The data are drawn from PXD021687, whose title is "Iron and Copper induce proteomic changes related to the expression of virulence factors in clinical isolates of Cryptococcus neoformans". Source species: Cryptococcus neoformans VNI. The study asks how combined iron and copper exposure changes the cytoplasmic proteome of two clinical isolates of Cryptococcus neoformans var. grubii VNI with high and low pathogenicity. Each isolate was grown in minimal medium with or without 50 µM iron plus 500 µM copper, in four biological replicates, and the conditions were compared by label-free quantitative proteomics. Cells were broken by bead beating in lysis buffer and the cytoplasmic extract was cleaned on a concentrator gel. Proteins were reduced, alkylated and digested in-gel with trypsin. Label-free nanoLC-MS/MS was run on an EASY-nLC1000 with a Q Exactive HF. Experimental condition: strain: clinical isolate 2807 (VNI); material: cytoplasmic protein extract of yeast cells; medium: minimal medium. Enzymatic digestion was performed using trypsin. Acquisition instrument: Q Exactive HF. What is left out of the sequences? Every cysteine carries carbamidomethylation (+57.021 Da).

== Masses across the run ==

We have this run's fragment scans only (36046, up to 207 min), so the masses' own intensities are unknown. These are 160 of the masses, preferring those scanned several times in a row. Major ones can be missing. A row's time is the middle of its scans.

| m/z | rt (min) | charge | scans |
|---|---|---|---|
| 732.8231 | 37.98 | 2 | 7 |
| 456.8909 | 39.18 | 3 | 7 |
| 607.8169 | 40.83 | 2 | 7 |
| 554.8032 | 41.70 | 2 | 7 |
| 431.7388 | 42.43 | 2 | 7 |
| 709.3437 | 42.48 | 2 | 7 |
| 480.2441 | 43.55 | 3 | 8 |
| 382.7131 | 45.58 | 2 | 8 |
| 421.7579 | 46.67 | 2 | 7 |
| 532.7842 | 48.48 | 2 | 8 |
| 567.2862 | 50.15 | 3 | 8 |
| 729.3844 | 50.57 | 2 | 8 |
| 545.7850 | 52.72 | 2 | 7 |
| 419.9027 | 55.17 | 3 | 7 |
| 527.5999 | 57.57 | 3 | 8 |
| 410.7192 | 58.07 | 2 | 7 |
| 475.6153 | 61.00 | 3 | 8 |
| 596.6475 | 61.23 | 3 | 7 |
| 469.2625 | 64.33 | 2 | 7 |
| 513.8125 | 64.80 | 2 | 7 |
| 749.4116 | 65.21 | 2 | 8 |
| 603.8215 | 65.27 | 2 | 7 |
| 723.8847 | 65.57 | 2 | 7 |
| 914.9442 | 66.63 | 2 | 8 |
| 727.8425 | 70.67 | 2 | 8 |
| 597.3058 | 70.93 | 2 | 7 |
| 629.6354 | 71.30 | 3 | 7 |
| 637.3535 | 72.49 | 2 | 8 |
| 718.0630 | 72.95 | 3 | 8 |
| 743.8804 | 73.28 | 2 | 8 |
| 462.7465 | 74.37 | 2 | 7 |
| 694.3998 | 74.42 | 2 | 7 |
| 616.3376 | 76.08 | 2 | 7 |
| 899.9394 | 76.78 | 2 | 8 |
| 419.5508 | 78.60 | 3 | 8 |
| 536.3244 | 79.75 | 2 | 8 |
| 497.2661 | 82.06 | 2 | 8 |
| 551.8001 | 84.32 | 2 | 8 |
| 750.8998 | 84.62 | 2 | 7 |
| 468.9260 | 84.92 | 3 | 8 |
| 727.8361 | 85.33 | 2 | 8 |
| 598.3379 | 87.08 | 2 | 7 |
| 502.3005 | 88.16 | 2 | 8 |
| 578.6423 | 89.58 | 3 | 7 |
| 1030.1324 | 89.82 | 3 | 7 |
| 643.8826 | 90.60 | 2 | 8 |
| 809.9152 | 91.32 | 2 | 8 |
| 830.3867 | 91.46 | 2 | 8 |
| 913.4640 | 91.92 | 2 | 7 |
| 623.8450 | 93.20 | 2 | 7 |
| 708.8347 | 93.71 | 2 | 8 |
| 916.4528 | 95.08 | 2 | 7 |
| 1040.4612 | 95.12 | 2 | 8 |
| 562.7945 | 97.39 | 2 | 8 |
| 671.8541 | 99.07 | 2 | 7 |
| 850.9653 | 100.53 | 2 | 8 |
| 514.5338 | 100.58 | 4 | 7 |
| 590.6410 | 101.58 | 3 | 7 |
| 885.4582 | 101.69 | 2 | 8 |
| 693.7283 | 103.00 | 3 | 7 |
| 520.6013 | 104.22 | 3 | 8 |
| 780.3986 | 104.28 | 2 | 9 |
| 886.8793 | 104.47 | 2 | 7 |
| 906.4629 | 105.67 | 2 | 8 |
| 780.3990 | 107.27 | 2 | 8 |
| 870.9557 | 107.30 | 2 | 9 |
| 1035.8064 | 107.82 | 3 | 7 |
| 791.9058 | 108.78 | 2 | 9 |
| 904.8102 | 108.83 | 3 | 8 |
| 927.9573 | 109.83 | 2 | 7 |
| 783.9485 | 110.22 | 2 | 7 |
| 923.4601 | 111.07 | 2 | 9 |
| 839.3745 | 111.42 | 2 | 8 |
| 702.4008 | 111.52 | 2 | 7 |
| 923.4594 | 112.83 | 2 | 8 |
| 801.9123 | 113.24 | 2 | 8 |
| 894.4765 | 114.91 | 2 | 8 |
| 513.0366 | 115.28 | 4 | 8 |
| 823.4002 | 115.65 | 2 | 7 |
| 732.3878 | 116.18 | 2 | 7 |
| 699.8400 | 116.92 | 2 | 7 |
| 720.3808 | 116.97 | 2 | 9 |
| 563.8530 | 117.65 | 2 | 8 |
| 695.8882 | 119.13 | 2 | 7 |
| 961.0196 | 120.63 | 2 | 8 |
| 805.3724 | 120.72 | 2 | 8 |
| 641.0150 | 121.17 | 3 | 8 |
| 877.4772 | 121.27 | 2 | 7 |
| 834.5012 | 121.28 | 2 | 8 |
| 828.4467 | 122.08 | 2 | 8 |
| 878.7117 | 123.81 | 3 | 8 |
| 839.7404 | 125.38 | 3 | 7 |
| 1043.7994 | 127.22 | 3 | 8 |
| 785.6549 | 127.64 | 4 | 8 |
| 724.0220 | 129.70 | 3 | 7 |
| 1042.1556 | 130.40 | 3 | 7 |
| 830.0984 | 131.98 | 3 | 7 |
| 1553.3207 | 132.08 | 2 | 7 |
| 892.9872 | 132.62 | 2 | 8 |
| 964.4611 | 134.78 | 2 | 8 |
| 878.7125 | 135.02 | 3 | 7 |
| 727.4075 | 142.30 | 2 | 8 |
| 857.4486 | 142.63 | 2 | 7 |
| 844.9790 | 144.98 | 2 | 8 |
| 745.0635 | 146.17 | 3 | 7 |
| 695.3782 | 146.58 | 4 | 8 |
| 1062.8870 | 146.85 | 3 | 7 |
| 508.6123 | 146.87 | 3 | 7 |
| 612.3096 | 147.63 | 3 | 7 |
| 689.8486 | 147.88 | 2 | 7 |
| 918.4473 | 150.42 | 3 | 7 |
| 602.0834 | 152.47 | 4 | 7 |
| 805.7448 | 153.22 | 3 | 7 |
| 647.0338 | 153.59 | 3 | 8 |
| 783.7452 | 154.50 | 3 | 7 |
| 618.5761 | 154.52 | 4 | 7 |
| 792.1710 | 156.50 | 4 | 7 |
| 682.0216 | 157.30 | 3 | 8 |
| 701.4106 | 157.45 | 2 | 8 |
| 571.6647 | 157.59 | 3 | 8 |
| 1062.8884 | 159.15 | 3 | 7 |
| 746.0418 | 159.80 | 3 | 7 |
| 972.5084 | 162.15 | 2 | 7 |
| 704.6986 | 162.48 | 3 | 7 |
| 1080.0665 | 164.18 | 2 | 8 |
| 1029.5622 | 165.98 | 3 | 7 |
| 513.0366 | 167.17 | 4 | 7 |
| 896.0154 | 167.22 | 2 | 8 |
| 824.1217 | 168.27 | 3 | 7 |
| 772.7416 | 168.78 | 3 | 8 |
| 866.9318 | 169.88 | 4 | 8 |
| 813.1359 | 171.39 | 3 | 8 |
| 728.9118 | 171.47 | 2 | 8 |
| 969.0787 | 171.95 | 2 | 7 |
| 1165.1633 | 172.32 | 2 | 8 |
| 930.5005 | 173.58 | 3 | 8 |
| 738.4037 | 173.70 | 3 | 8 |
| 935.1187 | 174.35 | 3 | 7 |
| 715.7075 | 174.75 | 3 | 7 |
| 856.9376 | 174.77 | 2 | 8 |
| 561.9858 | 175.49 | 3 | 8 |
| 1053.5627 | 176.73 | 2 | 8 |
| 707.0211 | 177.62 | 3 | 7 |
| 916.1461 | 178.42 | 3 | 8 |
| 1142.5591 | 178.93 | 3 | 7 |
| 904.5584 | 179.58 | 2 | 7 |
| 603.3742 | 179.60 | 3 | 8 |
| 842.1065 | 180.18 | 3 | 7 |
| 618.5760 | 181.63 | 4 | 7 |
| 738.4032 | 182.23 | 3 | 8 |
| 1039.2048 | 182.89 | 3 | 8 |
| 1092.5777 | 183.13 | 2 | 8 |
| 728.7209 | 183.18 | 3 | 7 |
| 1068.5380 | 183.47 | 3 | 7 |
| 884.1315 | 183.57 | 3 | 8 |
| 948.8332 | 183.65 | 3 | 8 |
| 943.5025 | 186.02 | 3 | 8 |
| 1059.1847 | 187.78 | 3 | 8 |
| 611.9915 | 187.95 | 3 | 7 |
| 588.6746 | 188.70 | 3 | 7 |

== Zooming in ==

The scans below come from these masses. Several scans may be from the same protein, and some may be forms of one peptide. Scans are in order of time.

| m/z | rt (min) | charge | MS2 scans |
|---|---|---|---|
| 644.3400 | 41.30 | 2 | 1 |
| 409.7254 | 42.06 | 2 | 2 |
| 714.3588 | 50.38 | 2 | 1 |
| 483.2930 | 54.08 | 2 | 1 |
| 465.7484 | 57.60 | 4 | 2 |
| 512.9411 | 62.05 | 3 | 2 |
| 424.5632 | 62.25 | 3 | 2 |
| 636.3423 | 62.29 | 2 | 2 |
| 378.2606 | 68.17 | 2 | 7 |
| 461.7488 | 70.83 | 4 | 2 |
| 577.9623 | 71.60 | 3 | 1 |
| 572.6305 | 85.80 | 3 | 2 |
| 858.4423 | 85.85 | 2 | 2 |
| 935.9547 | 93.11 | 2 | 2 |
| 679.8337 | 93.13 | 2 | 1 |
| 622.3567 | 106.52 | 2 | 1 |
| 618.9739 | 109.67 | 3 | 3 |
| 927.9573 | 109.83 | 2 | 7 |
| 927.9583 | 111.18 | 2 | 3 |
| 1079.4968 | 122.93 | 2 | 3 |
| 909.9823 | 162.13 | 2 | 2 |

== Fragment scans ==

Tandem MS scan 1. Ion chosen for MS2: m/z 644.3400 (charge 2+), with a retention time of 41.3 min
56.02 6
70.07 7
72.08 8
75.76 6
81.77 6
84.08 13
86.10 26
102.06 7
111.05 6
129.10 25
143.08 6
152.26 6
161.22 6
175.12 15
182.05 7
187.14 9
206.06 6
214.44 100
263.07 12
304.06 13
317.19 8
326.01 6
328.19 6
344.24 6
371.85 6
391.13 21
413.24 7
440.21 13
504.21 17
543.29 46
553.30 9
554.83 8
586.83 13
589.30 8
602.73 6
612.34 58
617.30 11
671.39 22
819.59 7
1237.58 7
Matched peaks:
175.12	y1
317.19	y3
543.29	y5
671.39	y6
586.83	y11^2+
263.07	b2
391.13	b4
504.21	b5
617.30	b6
554.83	y11-64^2+
440.21	b5-64
553.30	b6-64
589.30	a6
612.34	p-64^2+
70.07	Imm-P
84.08	Imm-K-17
86.10	Imm-L/I
102.06	Imm-E
Assignment: DM[+15.9949]AGLLKPEAAR
Posterior probability: 0.99
Protein: Pyruvate carboxylase (CNAG_05907, J9VP17)

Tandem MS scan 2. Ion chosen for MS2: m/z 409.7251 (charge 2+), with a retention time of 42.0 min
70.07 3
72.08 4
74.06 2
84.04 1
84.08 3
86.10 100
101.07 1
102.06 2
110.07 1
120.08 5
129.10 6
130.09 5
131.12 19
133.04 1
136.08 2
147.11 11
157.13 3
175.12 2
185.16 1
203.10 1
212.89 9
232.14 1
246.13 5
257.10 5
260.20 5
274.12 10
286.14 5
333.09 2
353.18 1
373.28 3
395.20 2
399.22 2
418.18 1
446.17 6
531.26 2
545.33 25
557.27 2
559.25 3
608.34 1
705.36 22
Matched peaks:
147.11	y1
260.20	y2
373.28	y3
545.33	y5
705.36	y6
353.18	y6^2+
274.12	b2
446.17	b4
559.25	b5
129.10	y1-18
130.09	y1-17
246.13	a2
418.18	a4
531.26	a5
286.14	GDI internal
333.09	CGD internal
399.22	GDII internal
84.08	Imm-K-17
86.10	Imm-L/I
133.04	Imm-C(cam)
Assignment: LCGDIIK
Posterior probability: 0.99
Protein: Pyruvate carboxylase (CNAG_05907, J9VP17)

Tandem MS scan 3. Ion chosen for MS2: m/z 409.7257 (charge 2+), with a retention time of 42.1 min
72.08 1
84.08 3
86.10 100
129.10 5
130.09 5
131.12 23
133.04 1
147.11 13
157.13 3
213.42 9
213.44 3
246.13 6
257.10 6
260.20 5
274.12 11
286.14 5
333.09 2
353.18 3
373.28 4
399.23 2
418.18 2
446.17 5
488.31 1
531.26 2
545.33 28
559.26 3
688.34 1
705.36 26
Same precursor as scan 2 and at about the same time. Shared peaks include that scan's b4, b5, y1, y2, y3, y5, y6 and y6^2+.
Matched peaks:
147.11	y1
260.20	y2
373.28	y3
488.31	y4
545.33	y5
705.36	y6
353.18	y6^2+
274.12	b2
446.17	b4
559.26	b5
129.10	y1-18
130.09	y1-17
688.34	y6-17
246.13	a2
418.18	a4
531.26	a5
286.14	GDI internal
333.09	CGD internal
399.23	GDII internal
84.08	Imm-K-17
86.10	Imm-L/I
133.04	Imm-C(cam)
Assignment: LCGDIIK
Posterior probability: 0.99
Protein: Pyruvate carboxylase (CNAG_05907, J9VP17)

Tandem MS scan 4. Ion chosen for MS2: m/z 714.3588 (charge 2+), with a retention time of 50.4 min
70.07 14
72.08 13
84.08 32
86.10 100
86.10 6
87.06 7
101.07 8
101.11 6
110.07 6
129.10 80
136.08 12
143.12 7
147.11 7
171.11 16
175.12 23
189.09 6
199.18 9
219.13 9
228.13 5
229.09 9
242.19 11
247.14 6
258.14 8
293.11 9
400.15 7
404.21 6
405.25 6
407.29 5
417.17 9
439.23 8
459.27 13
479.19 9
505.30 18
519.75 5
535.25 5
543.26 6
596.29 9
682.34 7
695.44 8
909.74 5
Matched peaks:
175.12	y1
459.27	y4
242.19	b2
405.25	b3
101.11	a1
72.08	Imm-V
84.08	Imm-K-17
86.10	Imm-L/I
87.06	Imm-N
101.07	Imm-Q
136.08	Imm-Y
Assignment: KLYQCFEANVR
Posterior probability: 0.90
Protein: Pyruvate carboxylase (CNAG_05907, J9VP17)

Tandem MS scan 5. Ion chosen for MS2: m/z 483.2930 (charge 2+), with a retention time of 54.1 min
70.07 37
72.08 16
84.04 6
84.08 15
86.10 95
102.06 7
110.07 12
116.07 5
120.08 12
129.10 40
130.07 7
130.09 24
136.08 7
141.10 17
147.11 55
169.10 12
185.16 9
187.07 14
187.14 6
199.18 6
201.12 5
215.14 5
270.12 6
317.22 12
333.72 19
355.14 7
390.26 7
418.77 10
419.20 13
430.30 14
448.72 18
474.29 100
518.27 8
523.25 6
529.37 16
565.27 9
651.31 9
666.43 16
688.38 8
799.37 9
Matched peaks:
147.11	y1
317.22	y3
430.30	y4
529.37	y5
666.43	y6
333.72	y6^2+
390.26	y7^2+
418.77	y8^2+
187.07	b2
129.10	y1-18
130.09	y1-17
419.20	b4-18
518.27	b5-18
688.38	b7-18
102.06	a1
474.29	p-18^2+
72.08	Imm-V
84.04	Imm-E-18
84.08	Imm-K-17
86.10	Imm-L/I
110.07	Imm-H
Assignment: EGIHVLGIK
Posterior probability: 0.99
Protein: Pyruvate carboxylase (CNAG_05907, J9VP17)

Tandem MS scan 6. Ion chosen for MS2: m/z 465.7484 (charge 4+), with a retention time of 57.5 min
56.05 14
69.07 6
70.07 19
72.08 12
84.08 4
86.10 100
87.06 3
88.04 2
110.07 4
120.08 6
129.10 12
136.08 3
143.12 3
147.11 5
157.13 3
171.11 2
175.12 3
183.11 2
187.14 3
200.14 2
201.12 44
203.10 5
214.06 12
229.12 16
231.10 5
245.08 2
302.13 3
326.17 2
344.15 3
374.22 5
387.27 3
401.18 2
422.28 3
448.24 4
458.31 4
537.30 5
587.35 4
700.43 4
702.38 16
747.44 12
Matched peaks:
147.11	y1
422.28	y3
537.30	y4
747.44	y6
374.22	y6^2+
229.12	b2
448.24	b8^2+
129.10	y1-18
201.12	a2
143.12	GL-28 internal
171.11	GL internal
245.08	DE internal
326.17	PLD internal
401.18	DER internal
70.07	Imm-P
84.08	Imm-K-17
86.10	Imm-L/I
87.06	Imm-N
88.04	Imm-D
120.08	Imm-F
Assignment: IDERPGLNM[+15.9949]APLDFKK
Posterior probability: 0.90
Protein: Pyruvate carboxylase (CNAG_05907, J9VP17)

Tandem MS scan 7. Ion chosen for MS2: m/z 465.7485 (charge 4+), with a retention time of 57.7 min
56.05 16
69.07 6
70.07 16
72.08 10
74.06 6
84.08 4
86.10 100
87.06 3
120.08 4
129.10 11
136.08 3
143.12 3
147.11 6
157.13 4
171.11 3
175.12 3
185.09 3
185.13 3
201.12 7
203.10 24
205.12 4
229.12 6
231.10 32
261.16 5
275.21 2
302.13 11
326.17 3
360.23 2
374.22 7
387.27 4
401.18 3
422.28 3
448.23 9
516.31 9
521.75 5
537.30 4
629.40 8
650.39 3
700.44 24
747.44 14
The same precursor as scan 6 and at about the same time. Recurring here: scan 6's b2, b8^2+, y1, y3, y4, y6 and y6^2+.
Matched peaks:
147.11	y1
74.06	y1^2+
275.21	y2
422.28	y3
537.30	y4
650.39	y5
747.44	y6
374.22	y6^2+
229.12	b2
448.23	b8^2+
521.75	b9^2+
129.10	y1-18
201.12	a2
143.12	GL-28 internal
171.11	GL internal
326.17	PLD internal
401.18	DER internal
70.07	Imm-P
84.08	Imm-K-17
86.10	Imm-L/I
87.06	Imm-N
120.08	Imm-F
Assignment: IDERPGLNM[+15.9949]APLDFKK
Posterior probability: 0.99
Protein: Pyruvate carboxylase (CNAG_05907, J9VP17)

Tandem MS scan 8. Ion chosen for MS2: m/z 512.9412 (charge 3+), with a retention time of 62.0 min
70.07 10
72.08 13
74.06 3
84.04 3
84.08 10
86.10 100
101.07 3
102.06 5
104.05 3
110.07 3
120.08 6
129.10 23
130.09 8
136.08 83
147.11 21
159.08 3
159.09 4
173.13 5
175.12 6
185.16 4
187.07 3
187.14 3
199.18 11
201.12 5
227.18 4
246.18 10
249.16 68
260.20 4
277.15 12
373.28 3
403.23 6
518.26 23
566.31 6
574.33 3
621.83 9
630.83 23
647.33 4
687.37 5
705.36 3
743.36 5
Compared with scan 3, this peptide measures about 718.36 Da heavier. The peaks in common include scan 3's y1, y2, y3 and y6.
Matched peaks:
147.11	y1
74.06	y1^2+
260.20	y2
373.28	y3
187.14	y3^2+
705.36	y6
566.31	y10^2+
630.83	y11^2+
687.37	y12^2+
277.15	b2
129.10	y1-18
130.09	y1-17
621.83	y11-18^2+
249.16	a2
199.18	II-28 internal
227.18	II internal
84.04	Imm-E-18
84.08	Imm-K-17
86.10	Imm-L/I
102.06	Imm-E
136.08	Imm-Y
Assignment: YIEANKLCGDIIK
Posterior probability: 0.99
Protein: Pyruvate carboxylase (CNAG_05907, J9VP17)

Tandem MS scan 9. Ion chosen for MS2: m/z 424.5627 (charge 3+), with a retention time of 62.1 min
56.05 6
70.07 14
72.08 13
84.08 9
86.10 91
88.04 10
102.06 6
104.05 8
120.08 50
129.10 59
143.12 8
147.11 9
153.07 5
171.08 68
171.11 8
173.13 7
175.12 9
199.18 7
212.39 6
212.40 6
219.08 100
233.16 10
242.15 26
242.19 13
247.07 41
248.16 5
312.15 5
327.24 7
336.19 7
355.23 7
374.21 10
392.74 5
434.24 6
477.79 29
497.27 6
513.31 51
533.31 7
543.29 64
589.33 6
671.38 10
Compared with scan 1, this peptide measures about 16.00 Da lighter. Recurring here: scan 1's y1, y5 and y6. Shifted by that mass: that scan's b2 to 247.07.
Matched peaks:
175.12	y1
543.29	y5
671.38	y6
336.19	y6^2+
392.74	y7^2+
477.79	y9^2+
513.31	y10^2+
247.07	b2
88.04	a1
219.08	a2
143.12	GL-28 internal
171.11	GL internal
242.15	AGL internal
242.19	LK internal
355.23	AGLL internal
70.07	Imm-P
84.08	Imm-K-17
86.10	Imm-L/I
102.06	Imm-E
104.05	Imm-M
Assignment: DMAGLLKPEAAR
Posterior probability: 0.99
Protein: Pyruvate carboxylase (CNAG_05907, J9VP17)

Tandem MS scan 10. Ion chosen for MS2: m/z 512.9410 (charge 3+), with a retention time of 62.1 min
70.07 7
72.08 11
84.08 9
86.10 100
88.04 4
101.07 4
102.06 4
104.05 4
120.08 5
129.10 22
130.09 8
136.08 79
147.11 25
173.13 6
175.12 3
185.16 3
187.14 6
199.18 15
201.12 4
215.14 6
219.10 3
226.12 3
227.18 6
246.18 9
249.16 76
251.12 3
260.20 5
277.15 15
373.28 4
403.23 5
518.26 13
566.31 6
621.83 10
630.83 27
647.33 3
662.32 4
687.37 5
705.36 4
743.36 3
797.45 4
Same precursor as scan 8 and at about the same time. Recurring here: scan 8's y1, y2, y3, y3^2+, y6, y10^2+, y11^2+ and y12^2+.
Matched peaks:
147.11	y1
260.20	y2
373.28	y3
187.14	y3^2+
705.36	y6
566.31	y10^2+
630.83	y11^2+
687.37	y12^2+
277.15	b2
129.10	y1-18
130.09	y1-17
621.83	y11-18^2+
249.16	a2
199.18	II-28 internal
227.18	II internal
84.08	Imm-K-17
86.10	Imm-L/I
88.04	Imm-D
102.06	Imm-E
136.08	Imm-Y
Assignment: YIEANKLCGDIIK
Posterior probability: 0.99
Protein: Pyruvate carboxylase (CNAG_05907, J9VP17)

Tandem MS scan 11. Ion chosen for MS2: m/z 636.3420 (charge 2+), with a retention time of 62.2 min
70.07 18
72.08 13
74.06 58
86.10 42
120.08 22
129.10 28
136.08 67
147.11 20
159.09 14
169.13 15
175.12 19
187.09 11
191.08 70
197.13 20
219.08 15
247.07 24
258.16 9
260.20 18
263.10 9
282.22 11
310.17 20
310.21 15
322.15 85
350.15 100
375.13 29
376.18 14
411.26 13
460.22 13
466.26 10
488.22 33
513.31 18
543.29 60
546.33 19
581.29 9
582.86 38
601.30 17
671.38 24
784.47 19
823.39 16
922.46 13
Same neutral mass as scan 9, in a different charge state and at about the same time. Shared peaks include scan 9's b2, y1, y5, y6 and y10^2+.
Matched peaks:
175.12	y1
543.29	y5
671.38	y6
784.47	y7
513.31	y10^2+
247.07	b2
375.13	b4
488.22	b5
601.30	b6
219.08	a2
460.22	a5
70.07	Imm-P
86.10	Imm-L/I
Assignment: DMAGLLKPEAAR
Posterior probability: 0.99
Protein: Pyruvate carboxylase (CNAG_05907, J9VP17)

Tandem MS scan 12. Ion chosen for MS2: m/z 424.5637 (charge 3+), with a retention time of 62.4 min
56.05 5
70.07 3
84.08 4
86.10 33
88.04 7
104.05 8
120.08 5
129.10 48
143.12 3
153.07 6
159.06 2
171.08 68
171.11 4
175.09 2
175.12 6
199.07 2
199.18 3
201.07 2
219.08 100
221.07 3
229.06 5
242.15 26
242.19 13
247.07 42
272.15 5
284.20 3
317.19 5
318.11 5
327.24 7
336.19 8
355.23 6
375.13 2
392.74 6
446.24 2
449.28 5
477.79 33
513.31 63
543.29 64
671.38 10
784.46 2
The same neutral mass as scan 11, in a different charge state and at about the same time. The peaks in common include scan 11's b2, b4, y1, y5, y6, y7 and y10^2+.
Matched peaks:
175.12	y1
317.19	y3
446.24	y4
543.29	y5
272.15	y5^2+
671.38	y6
336.19	y6^2+
784.46	y7
392.74	y7^2+
449.28	y8^2+
477.79	y9^2+
513.31	y10^2+
247.07	b2
318.11	b3
375.13	b4
229.06	b2-18
88.04	a1
219.08	a2
143.12	GL-28 internal
171.11	GL internal
242.15	AGL internal
242.19	LK internal
284.20	GLL internal
355.23	AGLL internal
70.07	Imm-P
84.08	Imm-K-17
86.10	Imm-L/I
104.05	Imm-M
Assignment: DMAGLLKPEAAR
Posterior probability: 0.99
Protein: Pyruvate carboxylase (CNAG_05907, J9VP17)

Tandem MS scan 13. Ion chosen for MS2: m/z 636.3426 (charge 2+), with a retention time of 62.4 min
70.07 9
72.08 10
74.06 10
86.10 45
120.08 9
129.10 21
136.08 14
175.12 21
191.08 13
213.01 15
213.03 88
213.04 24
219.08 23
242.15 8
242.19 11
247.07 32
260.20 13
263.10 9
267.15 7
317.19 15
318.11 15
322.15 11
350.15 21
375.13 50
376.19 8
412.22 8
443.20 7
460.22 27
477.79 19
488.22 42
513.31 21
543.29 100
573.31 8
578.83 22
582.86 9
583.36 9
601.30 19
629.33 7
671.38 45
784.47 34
The same precursor as scan 11 and at about the same time. Shared peaks include scan 11's b4, b5, b6, y1, y5, y6, y7 and y10^2+.
Matched peaks:
175.12	y1
317.19	y3
543.29	y5
671.38	y6
784.47	y7
477.79	y9^2+
513.31	y10^2+
578.83	y11^2+
247.07	b2
318.11	b3
375.13	b4
488.22	b5
601.30	b6
219.08	a2
460.22	a5
573.31	a6
242.15	AGL internal
242.19	LK internal
70.07	Imm-P
86.10	Imm-L/I
Assignment: DMAGLLKPEAAR
Posterior probability: 0.99
Protein: Pyruvate carboxylase (CNAG_05907, J9VP17)

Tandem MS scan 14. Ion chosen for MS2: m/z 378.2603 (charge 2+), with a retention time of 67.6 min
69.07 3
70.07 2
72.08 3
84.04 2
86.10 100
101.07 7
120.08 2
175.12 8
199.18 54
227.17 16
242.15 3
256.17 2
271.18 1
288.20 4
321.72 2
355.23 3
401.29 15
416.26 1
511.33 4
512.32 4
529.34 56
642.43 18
Matched peaks:
175.12	y1
288.20	y2
416.26	y4
529.34	y5
642.43	y6
321.72	y6^2+
227.17	b2
271.18	y2-17
512.32	y5-17
199.18	a2
242.15	IGA internal
355.23	LIGA internal
86.10	Imm-L/I
Assignment: LLIGAIR
Posterior probability: 0.95
Protein: Pyruvate carboxylase (CNAG_05907, J9VP17)

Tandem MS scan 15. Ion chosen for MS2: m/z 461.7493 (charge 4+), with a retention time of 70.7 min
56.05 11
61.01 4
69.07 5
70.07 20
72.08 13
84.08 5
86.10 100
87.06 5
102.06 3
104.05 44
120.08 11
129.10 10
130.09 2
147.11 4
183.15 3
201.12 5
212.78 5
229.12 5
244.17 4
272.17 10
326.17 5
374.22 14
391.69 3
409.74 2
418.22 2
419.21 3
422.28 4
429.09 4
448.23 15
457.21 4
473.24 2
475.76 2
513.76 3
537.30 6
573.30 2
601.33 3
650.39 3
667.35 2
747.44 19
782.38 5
Relative to scan 6, this peptide measures about 16.00 Da lighter. The peaks in common include that scan's b2, b8^2+, y1, y3, y4, y6 and y6^2+.
Matched peaks:
147.11	y1
422.28	y3
537.30	y4
650.39	y5
747.44	y6
374.22	y6^2+
409.74	y7^2+
229.12	b2
448.23	b8^2+
513.76	b9^2+
129.10	y1-18
130.09	y1-17
201.12	a2
326.17	PLD internal
473.24	PLDF internal
601.33	PLDFK internal
70.07	Imm-P
84.08	Imm-K-17
86.10	Imm-L/I
87.06	Imm-N
102.06	Imm-E
104.05	Imm-M
120.08	Imm-F
Assignment: IDERPGLNMAPLDFKK
Posterior probability: 0.98
Protein: Pyruvate carboxylase (CNAG_05907, J9VP17)

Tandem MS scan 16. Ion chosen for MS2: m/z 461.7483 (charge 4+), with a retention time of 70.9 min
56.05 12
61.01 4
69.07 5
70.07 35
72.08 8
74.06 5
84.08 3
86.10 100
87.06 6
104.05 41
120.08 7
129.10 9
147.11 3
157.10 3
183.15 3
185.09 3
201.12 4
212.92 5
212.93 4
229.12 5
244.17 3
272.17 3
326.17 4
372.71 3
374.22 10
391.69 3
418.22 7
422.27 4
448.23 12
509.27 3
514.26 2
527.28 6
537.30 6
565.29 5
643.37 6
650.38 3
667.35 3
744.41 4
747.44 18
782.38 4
Same precursor as scan 15 and at about the same time. Recurring here: that scan's b2, b8^2+, y1, y3, y4, y5, y6 and y6^2+.
Matched peaks:
147.11	y1
74.06	y1^2+
422.27	y3
537.30	y4
650.38	y5
747.44	y6
374.22	y6^2+
229.12	b2
514.26	b4
448.23	b8^2+
129.10	y1-18
201.12	a2
326.17	PLD internal
70.07	Imm-P
84.08	Imm-K-17
86.10	Imm-L/I
87.06	Imm-N
104.05	Imm-M
120.08	Imm-F
Assignment: IDERPGLNMAPLDFKK
Posterior probability: 0.98
Protein: Pyruvate carboxylase (CNAG_05907, J9VP17)

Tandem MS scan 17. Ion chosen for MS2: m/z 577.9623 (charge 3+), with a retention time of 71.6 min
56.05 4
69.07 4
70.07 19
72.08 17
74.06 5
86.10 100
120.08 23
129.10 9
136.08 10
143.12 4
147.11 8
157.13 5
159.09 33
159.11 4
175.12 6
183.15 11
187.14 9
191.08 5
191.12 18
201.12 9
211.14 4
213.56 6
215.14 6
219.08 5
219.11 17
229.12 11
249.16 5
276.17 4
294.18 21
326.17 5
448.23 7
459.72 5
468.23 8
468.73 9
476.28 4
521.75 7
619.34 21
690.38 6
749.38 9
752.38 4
Against scan 6, this peptide measures about 128.10 Da lighter. The peaks in common include scan 6's b2, b8^2+ and y1. Shifted by that mass: scan 6's y3 to 294.18 (y2 here), y6 to 619.34 (y5 here).
Matched peaks:
147.11	y1
74.06	y1^2+
294.18	y2
619.34	y5
690.38	y6
752.38	y13^2+
229.12	b2
448.23	b8^2+
521.75	b9^2+
129.10	y1-18
201.12	a2
183.15	PL-28 internal
191.08	M[+15.9949]A-28 internal
211.14	PL internal
219.08	M[+15.9949]A internal
326.17	PLD internal
70.07	Imm-P
86.10	Imm-L/I
120.08	Imm-F
Assignment: IDERPGLNM[+15.9949]APLDFK
Posterior probability: 0.90
Protein: Pyruvate carboxylase (CNAG_05907, J9VP17)

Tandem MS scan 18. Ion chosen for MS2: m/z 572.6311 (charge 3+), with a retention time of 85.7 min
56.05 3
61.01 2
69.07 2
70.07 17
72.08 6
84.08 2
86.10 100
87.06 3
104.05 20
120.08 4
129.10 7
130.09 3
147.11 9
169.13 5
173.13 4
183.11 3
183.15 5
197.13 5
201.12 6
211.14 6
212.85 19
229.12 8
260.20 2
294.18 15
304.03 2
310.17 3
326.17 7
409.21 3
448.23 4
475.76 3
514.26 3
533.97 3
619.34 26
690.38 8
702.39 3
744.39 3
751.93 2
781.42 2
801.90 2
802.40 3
Relative to scan 17, this peptide measures about 15.99 Da lighter. The peaks in common include scan 17's b2, b8^2+, y1, y2, y5 and y6. Moved by the same mass, divided by the ion's charge: that scan's y13^2+ to 744.39.
Matched peaks:
147.11	y1
294.18	y2
409.21	y3
619.34	y5
310.17	y5^2+
690.38	y6
744.39	y13^2+
801.90	y14^2+
229.12	b2
514.26	b4
781.42	b7
448.23	b8^2+
129.10	y1-18
130.09	y1-17
201.12	a2
183.15	PL-28 internal
211.14	PL internal
326.17	PLD internal
70.07	Imm-P
84.08	Imm-K-17
86.10	Imm-L/I
87.06	Imm-N
104.05	Imm-M
120.08	Imm-F
802.40	y14^2+ iso1
Assignment: IDERPGLNMAPLDFK
Posterior probability: 0.99
Protein: Pyruvate carboxylase (CNAG_05907, J9VP17)

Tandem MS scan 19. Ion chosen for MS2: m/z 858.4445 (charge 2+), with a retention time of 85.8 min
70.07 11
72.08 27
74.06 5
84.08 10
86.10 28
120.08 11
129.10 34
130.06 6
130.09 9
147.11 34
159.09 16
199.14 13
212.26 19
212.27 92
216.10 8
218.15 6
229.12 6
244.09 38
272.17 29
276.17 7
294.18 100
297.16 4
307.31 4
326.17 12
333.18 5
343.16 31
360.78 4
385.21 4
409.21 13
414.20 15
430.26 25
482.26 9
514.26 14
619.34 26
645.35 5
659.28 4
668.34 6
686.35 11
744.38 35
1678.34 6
The same neutral mass as scan 18, in a different charge state and at about the same time. The peaks in common include that scan's b2, b4, y1, y2, y3, y5 and y13^2+.
Matched peaks:
147.11	y1
294.18	y2
409.21	y3
619.34	y5
744.38	y13^2+
229.12	b2
514.26	b4
668.34	b6
129.10	y1-18
130.09	y1-17
276.17	y2-18
326.17	PLD internal
70.07	Imm-P
84.08	Imm-K-17
86.10	Imm-L/I
120.08	Imm-F
Assignment: IDERPGLNMAPLDFK
Posterior probability: 0.99
Protein: Pyruvate carboxylase (CNAG_05907, J9VP17)

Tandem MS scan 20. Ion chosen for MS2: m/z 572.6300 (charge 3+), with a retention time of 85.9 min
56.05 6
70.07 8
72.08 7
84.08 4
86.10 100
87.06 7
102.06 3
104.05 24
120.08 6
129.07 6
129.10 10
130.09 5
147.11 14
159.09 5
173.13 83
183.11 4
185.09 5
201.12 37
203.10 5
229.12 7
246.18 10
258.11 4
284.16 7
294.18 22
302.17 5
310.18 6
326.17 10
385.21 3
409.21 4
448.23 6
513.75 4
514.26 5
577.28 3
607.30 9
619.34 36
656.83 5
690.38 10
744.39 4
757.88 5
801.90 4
Same precursor as scan 18 and at about the same time. Recurring here: scan 18's y1, y2, y3, y5, y5^2+, y6, y13^2+ and y14^2+.
Matched peaks:
147.11	y1
294.18	y2
409.21	y3
619.34	y5
310.18	y5^2+
690.38	y6
744.39	y13^2+
801.90	y14^2+
229.12	b2
514.26	b4
448.23	b8^2+
513.75	b9^2+
129.10	y1-18
130.09	y1-17
201.12	a2
326.17	PLD internal
70.07	Imm-P
84.08	Imm-K-17
86.10	Imm-L/I
87.06	Imm-N
102.06	Imm-E
104.05	Imm-M
120.08	Imm-F
Assignment: IDERPGLNMAPLDFK
Posterior probability: 0.99
Protein: Pyruvate carboxylase (CNAG_05907, J9VP17)

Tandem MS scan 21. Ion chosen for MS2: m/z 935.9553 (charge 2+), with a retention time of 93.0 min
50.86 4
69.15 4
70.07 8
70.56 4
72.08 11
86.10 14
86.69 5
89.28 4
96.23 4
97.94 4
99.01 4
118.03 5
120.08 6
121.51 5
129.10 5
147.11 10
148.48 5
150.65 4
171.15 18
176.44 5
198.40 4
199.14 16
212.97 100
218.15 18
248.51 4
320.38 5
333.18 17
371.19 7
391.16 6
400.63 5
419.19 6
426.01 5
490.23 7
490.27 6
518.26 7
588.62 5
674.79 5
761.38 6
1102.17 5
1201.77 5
Matched peaks:
147.11	y1
218.15	y2
333.18	y3
761.38	y7
199.14	b2
371.19	b4
518.26	b5
129.10	y1-18
171.15	a2
490.27	a5
391.16	GDFA internal
419.19	VGDF internal
72.08	Imm-V
86.10	Imm-L/I
120.08	Imm-F
Assignment: VVGDFAQFM[+15.9949]VSNNLDAK
Posterior probability: 0.90
Protein: Pyruvate carboxylase (CNAG_05907, J9VP17)

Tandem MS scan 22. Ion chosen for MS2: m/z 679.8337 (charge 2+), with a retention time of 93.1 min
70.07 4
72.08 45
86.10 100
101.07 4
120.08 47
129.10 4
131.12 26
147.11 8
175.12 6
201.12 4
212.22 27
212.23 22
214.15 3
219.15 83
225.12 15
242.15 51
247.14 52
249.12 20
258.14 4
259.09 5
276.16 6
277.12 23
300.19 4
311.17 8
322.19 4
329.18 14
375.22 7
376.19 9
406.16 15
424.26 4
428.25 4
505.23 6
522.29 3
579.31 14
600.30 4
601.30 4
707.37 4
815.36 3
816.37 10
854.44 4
Matched peaks:
147.11	y1
276.16	y2
375.22	y3
522.29	y4
579.31	y5
707.37	y6
854.44	y7
247.14	b2
376.19	b3
505.23	b4
129.10	y1-18
258.14	y2-18
219.15	a2
249.12	FE-28 internal
259.09	EE internal
277.12	FE internal
406.16	FEE internal
72.08	Imm-V
101.07	Imm-Q
120.08	Imm-F
Assignment: VFEEFQGFVEK
Posterior probability: 0.99
Protein: Pyruvate carboxylase (CNAG_05907, J9VP17)

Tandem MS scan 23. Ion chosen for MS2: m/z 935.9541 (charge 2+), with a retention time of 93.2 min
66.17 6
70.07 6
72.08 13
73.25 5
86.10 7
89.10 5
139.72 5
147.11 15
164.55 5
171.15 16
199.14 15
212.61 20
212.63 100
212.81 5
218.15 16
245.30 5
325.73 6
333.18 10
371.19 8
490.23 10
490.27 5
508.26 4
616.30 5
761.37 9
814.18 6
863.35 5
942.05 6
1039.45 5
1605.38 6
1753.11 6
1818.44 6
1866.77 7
The same precursor as scan 21 and at about the same time. The peaks in common include scan 21's b2, b4, y1, y2, y3 and y7.
Matched peaks:
147.11	y1
218.15	y2
333.18	y3
761.37	y7
199.14	b2
371.19	b4
171.15	a2
72.08	Imm-V
86.10	Imm-L/I
Assignment: VVGDFAQFM[+15.9949]VSNNLDAK
Posterior probability: 0.90
Protein: Pyruvate carboxylase (CNAG_05907, J9VP17)

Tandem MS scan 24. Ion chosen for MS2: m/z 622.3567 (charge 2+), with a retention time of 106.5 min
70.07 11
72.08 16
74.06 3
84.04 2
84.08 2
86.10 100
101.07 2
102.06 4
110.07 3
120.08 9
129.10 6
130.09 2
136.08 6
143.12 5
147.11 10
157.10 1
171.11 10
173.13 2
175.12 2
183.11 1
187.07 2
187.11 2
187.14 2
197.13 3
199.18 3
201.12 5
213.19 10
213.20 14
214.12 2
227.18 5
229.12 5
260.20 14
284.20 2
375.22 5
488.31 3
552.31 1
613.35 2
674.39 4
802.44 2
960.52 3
Matched peaks:
147.11	y1
260.20	y2
375.22	y3
488.31	y4
674.39	y5
802.44	y6
960.52	y8
171.11	b2
284.20	b3
129.10	y1-18
130.09	y1-17
552.31	b6-18
143.12	a2
613.35	p-18^2+
201.12	LD-28 internal
229.12	LD internal
74.06	Imm-T
84.04	Imm-Q-17
84.08	Imm-K-17
86.10	Imm-L/I
101.07	Imm-Q
Assignment: LGLGTQWLDIK
Posterior probability: 0.99
Protein: Pyruvate carboxylase (CNAG_05907, J9VP17)

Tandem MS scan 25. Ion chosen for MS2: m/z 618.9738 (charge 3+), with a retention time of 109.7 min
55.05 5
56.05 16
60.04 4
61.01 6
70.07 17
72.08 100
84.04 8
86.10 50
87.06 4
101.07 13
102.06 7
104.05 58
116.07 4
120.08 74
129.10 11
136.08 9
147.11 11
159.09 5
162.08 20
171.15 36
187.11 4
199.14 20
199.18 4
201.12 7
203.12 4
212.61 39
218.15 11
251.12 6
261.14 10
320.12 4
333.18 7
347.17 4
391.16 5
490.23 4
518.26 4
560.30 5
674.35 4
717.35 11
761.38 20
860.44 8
Relative to scan 23, the neutral mass is about 15.99 Da lighter. The peaks in common include scan 23's b2, y1, y2, y3 and y7.
Matched peaks:
147.11	y1
218.15	y2
333.18	y3
560.30	y5
674.35	y6
761.38	y7
860.44	y8
199.14	b2
518.26	b5
717.35	b7
129.10	y1-18
201.12	y2-17
171.15	a2
187.11	VS internal
320.12	GDF internal
347.17	FAQ internal
391.16	GDFA internal
60.04	Imm-S
72.08	Imm-V
84.04	Imm-Q-17
86.10	Imm-L/I
87.06	Imm-N
101.07	Imm-Q
104.05	Imm-M
120.08	Imm-F
Assignment: VVGDFAQFMVSNNLDAK
Posterior probability: 0.99
Protein: Pyruvate carboxylase (CNAG_05907, J9VP17)

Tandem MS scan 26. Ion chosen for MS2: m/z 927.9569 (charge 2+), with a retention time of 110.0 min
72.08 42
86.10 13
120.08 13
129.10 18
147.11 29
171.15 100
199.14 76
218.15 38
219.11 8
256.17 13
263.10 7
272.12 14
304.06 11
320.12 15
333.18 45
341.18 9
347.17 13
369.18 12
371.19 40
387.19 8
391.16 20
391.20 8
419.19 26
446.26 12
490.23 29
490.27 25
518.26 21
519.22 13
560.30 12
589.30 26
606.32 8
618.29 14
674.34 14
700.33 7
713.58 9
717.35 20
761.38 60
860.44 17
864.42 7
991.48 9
Same neutral mass as scan 25, in a different charge state and at about the same time. Shared peaks include scan 25's b7, y1, y2, y3, y5, y6, y7 and y8.
Matched peaks:
147.11	y1
218.15	y2
333.18	y3
446.26	y4
560.30	y5
674.34	y6
761.38	y7
860.44	y8
991.48	y9
199.14	b2
256.17	b3
371.19	b4
518.26	b5
589.30	b6
717.35	b7
864.42	b8
129.10	y1-18
700.33	b7-17
171.15	a2
490.27	a5
219.11	FA internal
263.10	DF internal
272.12	VGD internal
320.12	GDF internal
347.17	FAQ internal
391.16	GDFA internal
419.19	VGDF internal
72.08	Imm-V
86.10	Imm-L/I
120.08	Imm-F
Assignment: VVGDFAQFMVSNNLDAK
Posterior probability: 0.99
Protein: Pyruvate carboxylase (CNAG_05907, J9VP17)

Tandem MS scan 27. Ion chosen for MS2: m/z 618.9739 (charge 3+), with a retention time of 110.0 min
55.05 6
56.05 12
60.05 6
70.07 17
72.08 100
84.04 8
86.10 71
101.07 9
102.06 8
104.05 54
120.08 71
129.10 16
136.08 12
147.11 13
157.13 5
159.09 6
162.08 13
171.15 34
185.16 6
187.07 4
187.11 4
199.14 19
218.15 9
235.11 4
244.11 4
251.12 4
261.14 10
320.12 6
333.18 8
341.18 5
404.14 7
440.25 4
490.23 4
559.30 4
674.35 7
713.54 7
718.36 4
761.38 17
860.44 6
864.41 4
Same precursor as scan 25 and at about the same time. Recurring here: scan 25's b2, y1, y2, y3, y6, y7 and y8.
Matched peaks:
147.11	y1
218.15	y2
333.18	y3
674.35	y6
761.38	y7
860.44	y8
199.14	b2
129.10	y1-18
171.15	a2
187.07	DA internal
187.11	VS internal
320.12	GDF internal
60.05	Imm-S
72.08	Imm-V
84.04	Imm-Q-17
86.10	Imm-L/I
101.07	Imm-Q
104.05	Imm-M
120.08	Imm-F
Assignment: VVGDFAQFMVSNNLDAK
Posterior probability: 0.99
Protein: Pyruvate carboxylase (CNAG_05907, J9VP17)

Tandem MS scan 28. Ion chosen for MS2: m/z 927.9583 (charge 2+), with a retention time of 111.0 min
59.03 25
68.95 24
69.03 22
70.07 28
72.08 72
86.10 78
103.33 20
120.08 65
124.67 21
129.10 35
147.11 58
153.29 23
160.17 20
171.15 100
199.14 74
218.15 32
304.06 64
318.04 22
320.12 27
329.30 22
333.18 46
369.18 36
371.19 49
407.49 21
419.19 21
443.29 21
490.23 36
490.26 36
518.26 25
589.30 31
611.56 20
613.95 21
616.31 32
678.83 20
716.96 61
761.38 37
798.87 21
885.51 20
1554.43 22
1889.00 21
The same neutral mass as scan 27, at another charge. Recurring here: that scan's b2, y1, y2, y3 and y7.
Matched peaks:
147.11	y1
218.15	y2
333.18	y3
761.38	y7
199.14	b2
371.19	b4
518.26	b5
589.30	b6
129.10	y1-18
171.15	a2
490.26	a5
320.12	GDF internal
419.19	VGDF internal
72.08	Imm-V
86.10	Imm-L/I
120.08	Imm-F
Assignment: VVGDFAQFMVSNNLDAK
Posterior probability: 0.99
Protein: Pyruvate carboxylase (CNAG_05907, J9VP17)

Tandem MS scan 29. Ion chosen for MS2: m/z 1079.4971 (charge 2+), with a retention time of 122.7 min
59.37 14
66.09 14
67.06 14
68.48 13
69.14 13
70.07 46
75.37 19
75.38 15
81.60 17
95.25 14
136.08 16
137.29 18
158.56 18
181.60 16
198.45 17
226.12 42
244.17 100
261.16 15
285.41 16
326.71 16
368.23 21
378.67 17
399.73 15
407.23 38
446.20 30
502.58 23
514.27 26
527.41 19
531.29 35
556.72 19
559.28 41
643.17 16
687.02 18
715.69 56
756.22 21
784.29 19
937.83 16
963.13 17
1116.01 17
Matched peaks:
244.17	y2
407.23	y3
446.20	b4
559.28	b5
531.29	a5
70.07	Imm-P
136.08	Imm-Y
Assignment: YGPQITDFDVASYYMYPK
Posterior probability: 0.60
Protein: Pyruvate carboxylase (CNAG_05907, J9VP17), if the peptide is right

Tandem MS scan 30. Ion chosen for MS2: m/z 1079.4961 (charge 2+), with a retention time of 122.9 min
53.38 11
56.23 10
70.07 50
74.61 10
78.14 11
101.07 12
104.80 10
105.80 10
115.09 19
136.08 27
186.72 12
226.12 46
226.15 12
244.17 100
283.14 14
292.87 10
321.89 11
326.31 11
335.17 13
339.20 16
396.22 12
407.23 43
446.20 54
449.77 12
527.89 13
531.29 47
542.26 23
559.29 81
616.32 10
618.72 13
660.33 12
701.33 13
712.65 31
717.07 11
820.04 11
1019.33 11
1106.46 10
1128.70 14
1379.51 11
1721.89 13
Matched peaks:
244.17	y2
407.23	y3
701.33	y5
446.20	b4
559.29	b5
660.33	b6
226.15	y2-18
542.26	b5-17
531.29	a5
226.12	PQ internal
283.14	GPQ internal
339.20	PQI internal
396.22	GPQI internal
70.07	Imm-P
101.07	Imm-Q
136.08	Imm-Y
Assignment: YGPQITDFDVASYYMYPK
Posterior probability: 0.90
Protein: Pyruvate carboxylase (CNAG_05907, J9VP17)

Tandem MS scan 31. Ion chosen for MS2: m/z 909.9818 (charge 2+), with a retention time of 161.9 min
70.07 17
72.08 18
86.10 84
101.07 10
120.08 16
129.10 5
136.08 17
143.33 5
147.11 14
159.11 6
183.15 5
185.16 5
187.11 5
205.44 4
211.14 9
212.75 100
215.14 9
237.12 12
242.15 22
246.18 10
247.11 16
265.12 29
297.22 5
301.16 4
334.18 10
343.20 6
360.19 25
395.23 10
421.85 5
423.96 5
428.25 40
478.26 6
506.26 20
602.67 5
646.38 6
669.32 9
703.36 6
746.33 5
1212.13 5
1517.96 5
Matched peaks:
147.11	y1
246.18	y2
646.38	y6
265.12	b2
506.26	b4
669.32	b5
129.10	y1-18
247.11	b2-18
360.19	b3-18
237.12	a2
478.26	a4
215.14	TL internal
242.15	LQ internal
343.20	TLQ internal
72.08	Imm-V
86.10	Imm-L/I
101.07	Imm-Q
136.08	Imm-Y
Assignment: YTLQYYLDLTDALVK
Posterior probability: 0.90
Protein: Pyruvate carboxylase (CNAG_05907, J9VP17)

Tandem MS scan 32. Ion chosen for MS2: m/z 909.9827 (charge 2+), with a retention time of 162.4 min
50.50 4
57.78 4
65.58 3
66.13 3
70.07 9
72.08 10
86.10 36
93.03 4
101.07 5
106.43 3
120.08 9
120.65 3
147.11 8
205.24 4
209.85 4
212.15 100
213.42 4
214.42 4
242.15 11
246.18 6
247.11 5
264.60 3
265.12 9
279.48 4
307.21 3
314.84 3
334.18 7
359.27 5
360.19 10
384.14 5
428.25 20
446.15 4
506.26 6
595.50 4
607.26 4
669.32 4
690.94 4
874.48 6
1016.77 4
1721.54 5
Same precursor as scan 31 and at about the same time. The peaks in common include scan 31's b2, b4, b5, y1 and y2.
Matched peaks:
147.11	y1
246.18	y2
359.27	y3
874.48	y8
265.12	b2
506.26	b4
669.32	b5
247.11	b2-18
360.19	b3-18
72.08	Imm-V
86.10	Imm-L/I
101.07	Imm-Q
Assignment: YTLQYYLDLTDALVK
Posterior probability: 0.99
Protein: Pyruvate carboxylase (CNAG_05907, J9VP17)

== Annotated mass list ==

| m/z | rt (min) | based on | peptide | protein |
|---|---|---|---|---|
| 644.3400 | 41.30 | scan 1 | DM[+15.9949]AGLLKPEAAR | Pyruvate carboxylase (J9VP17) |
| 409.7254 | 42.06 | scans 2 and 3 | LCGDIIK | Pyruvate carboxylase (J9VP17) |
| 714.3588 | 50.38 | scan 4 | KLYQCFEANVR | Pyruvate carboxylase (J9VP17) |
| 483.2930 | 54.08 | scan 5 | EGIHVLGIK | Pyruvate carboxylase (J9VP17) |
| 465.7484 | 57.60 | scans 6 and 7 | IDERPGLNM[+15.9949]APLDFKK | Pyruvate carboxylase (J9VP17) |
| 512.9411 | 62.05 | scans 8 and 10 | YIEANKLCGDIIK | Pyruvate carboxylase (J9VP17) |
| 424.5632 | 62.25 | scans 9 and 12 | DMAGLLKPEAAR | Pyruvate carboxylase (J9VP17) |
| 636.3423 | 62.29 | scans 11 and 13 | DMAGLLKPEAAR | Pyruvate carboxylase (J9VP17) |
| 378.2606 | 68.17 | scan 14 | LLIGAIR | Pyruvate carboxylase (J9VP17) |
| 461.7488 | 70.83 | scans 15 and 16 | IDERPGLNMAPLDFKK | Pyruvate carboxylase (J9VP17) |
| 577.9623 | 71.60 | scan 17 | IDERPGLNM[+15.9949]APLDFK | Pyruvate carboxylase (J9VP17) |
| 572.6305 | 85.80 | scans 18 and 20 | IDERPGLNMAPLDFK | Pyruvate carboxylase (J9VP17) |
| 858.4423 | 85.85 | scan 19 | IDERPGLNMAPLDFK | Pyruvate carboxylase (J9VP17) |
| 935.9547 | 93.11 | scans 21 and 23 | VVGDFAQFM[+15.9949]VSNNLDAK | Pyruvate carboxylase (J9VP17) |
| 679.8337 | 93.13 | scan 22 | VFEEFQGFVEK | Pyruvate carboxylase (J9VP17) |
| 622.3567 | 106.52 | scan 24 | LGLGTQWLDIK | Pyruvate carboxylase (J9VP17) |
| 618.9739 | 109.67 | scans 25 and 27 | VVGDFAQFMVSNNLDAK | Pyruvate carboxylase (J9VP17) |
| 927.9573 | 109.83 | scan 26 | VVGDFAQFMVSNNLDAK | Pyruvate carboxylase (J9VP17) |
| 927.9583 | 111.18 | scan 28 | VVGDFAQFMVSNNLDAK | Pyruvate carboxylase (J9VP17) |
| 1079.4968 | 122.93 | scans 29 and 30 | YGPQITDFDVASYYMYPK | Pyruvate carboxylase (J9VP17) |
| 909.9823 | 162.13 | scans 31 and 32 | YTLQYYLDLTDALVK | Pyruvate carboxylase (J9VP17) |

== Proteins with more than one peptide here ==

- Scans 1, 2, 3, 4, 5, 6, 7, 8, 9, 10, 11, 12, 13, 14, 15, 16, 17, 18, 19, 20, 21, 22, 23, 24, 25, 26, 27, 28, 30, 31 and 32: 13 peptides of Pyruvate carboxylase (CNAG_05907, J9VP17). These scans cover residues 744-786, 869-879, 905-915, 918-930, 937-953, 998-1013 and 1022-1050 of its 1203 residues. Scan 29 may belong here too.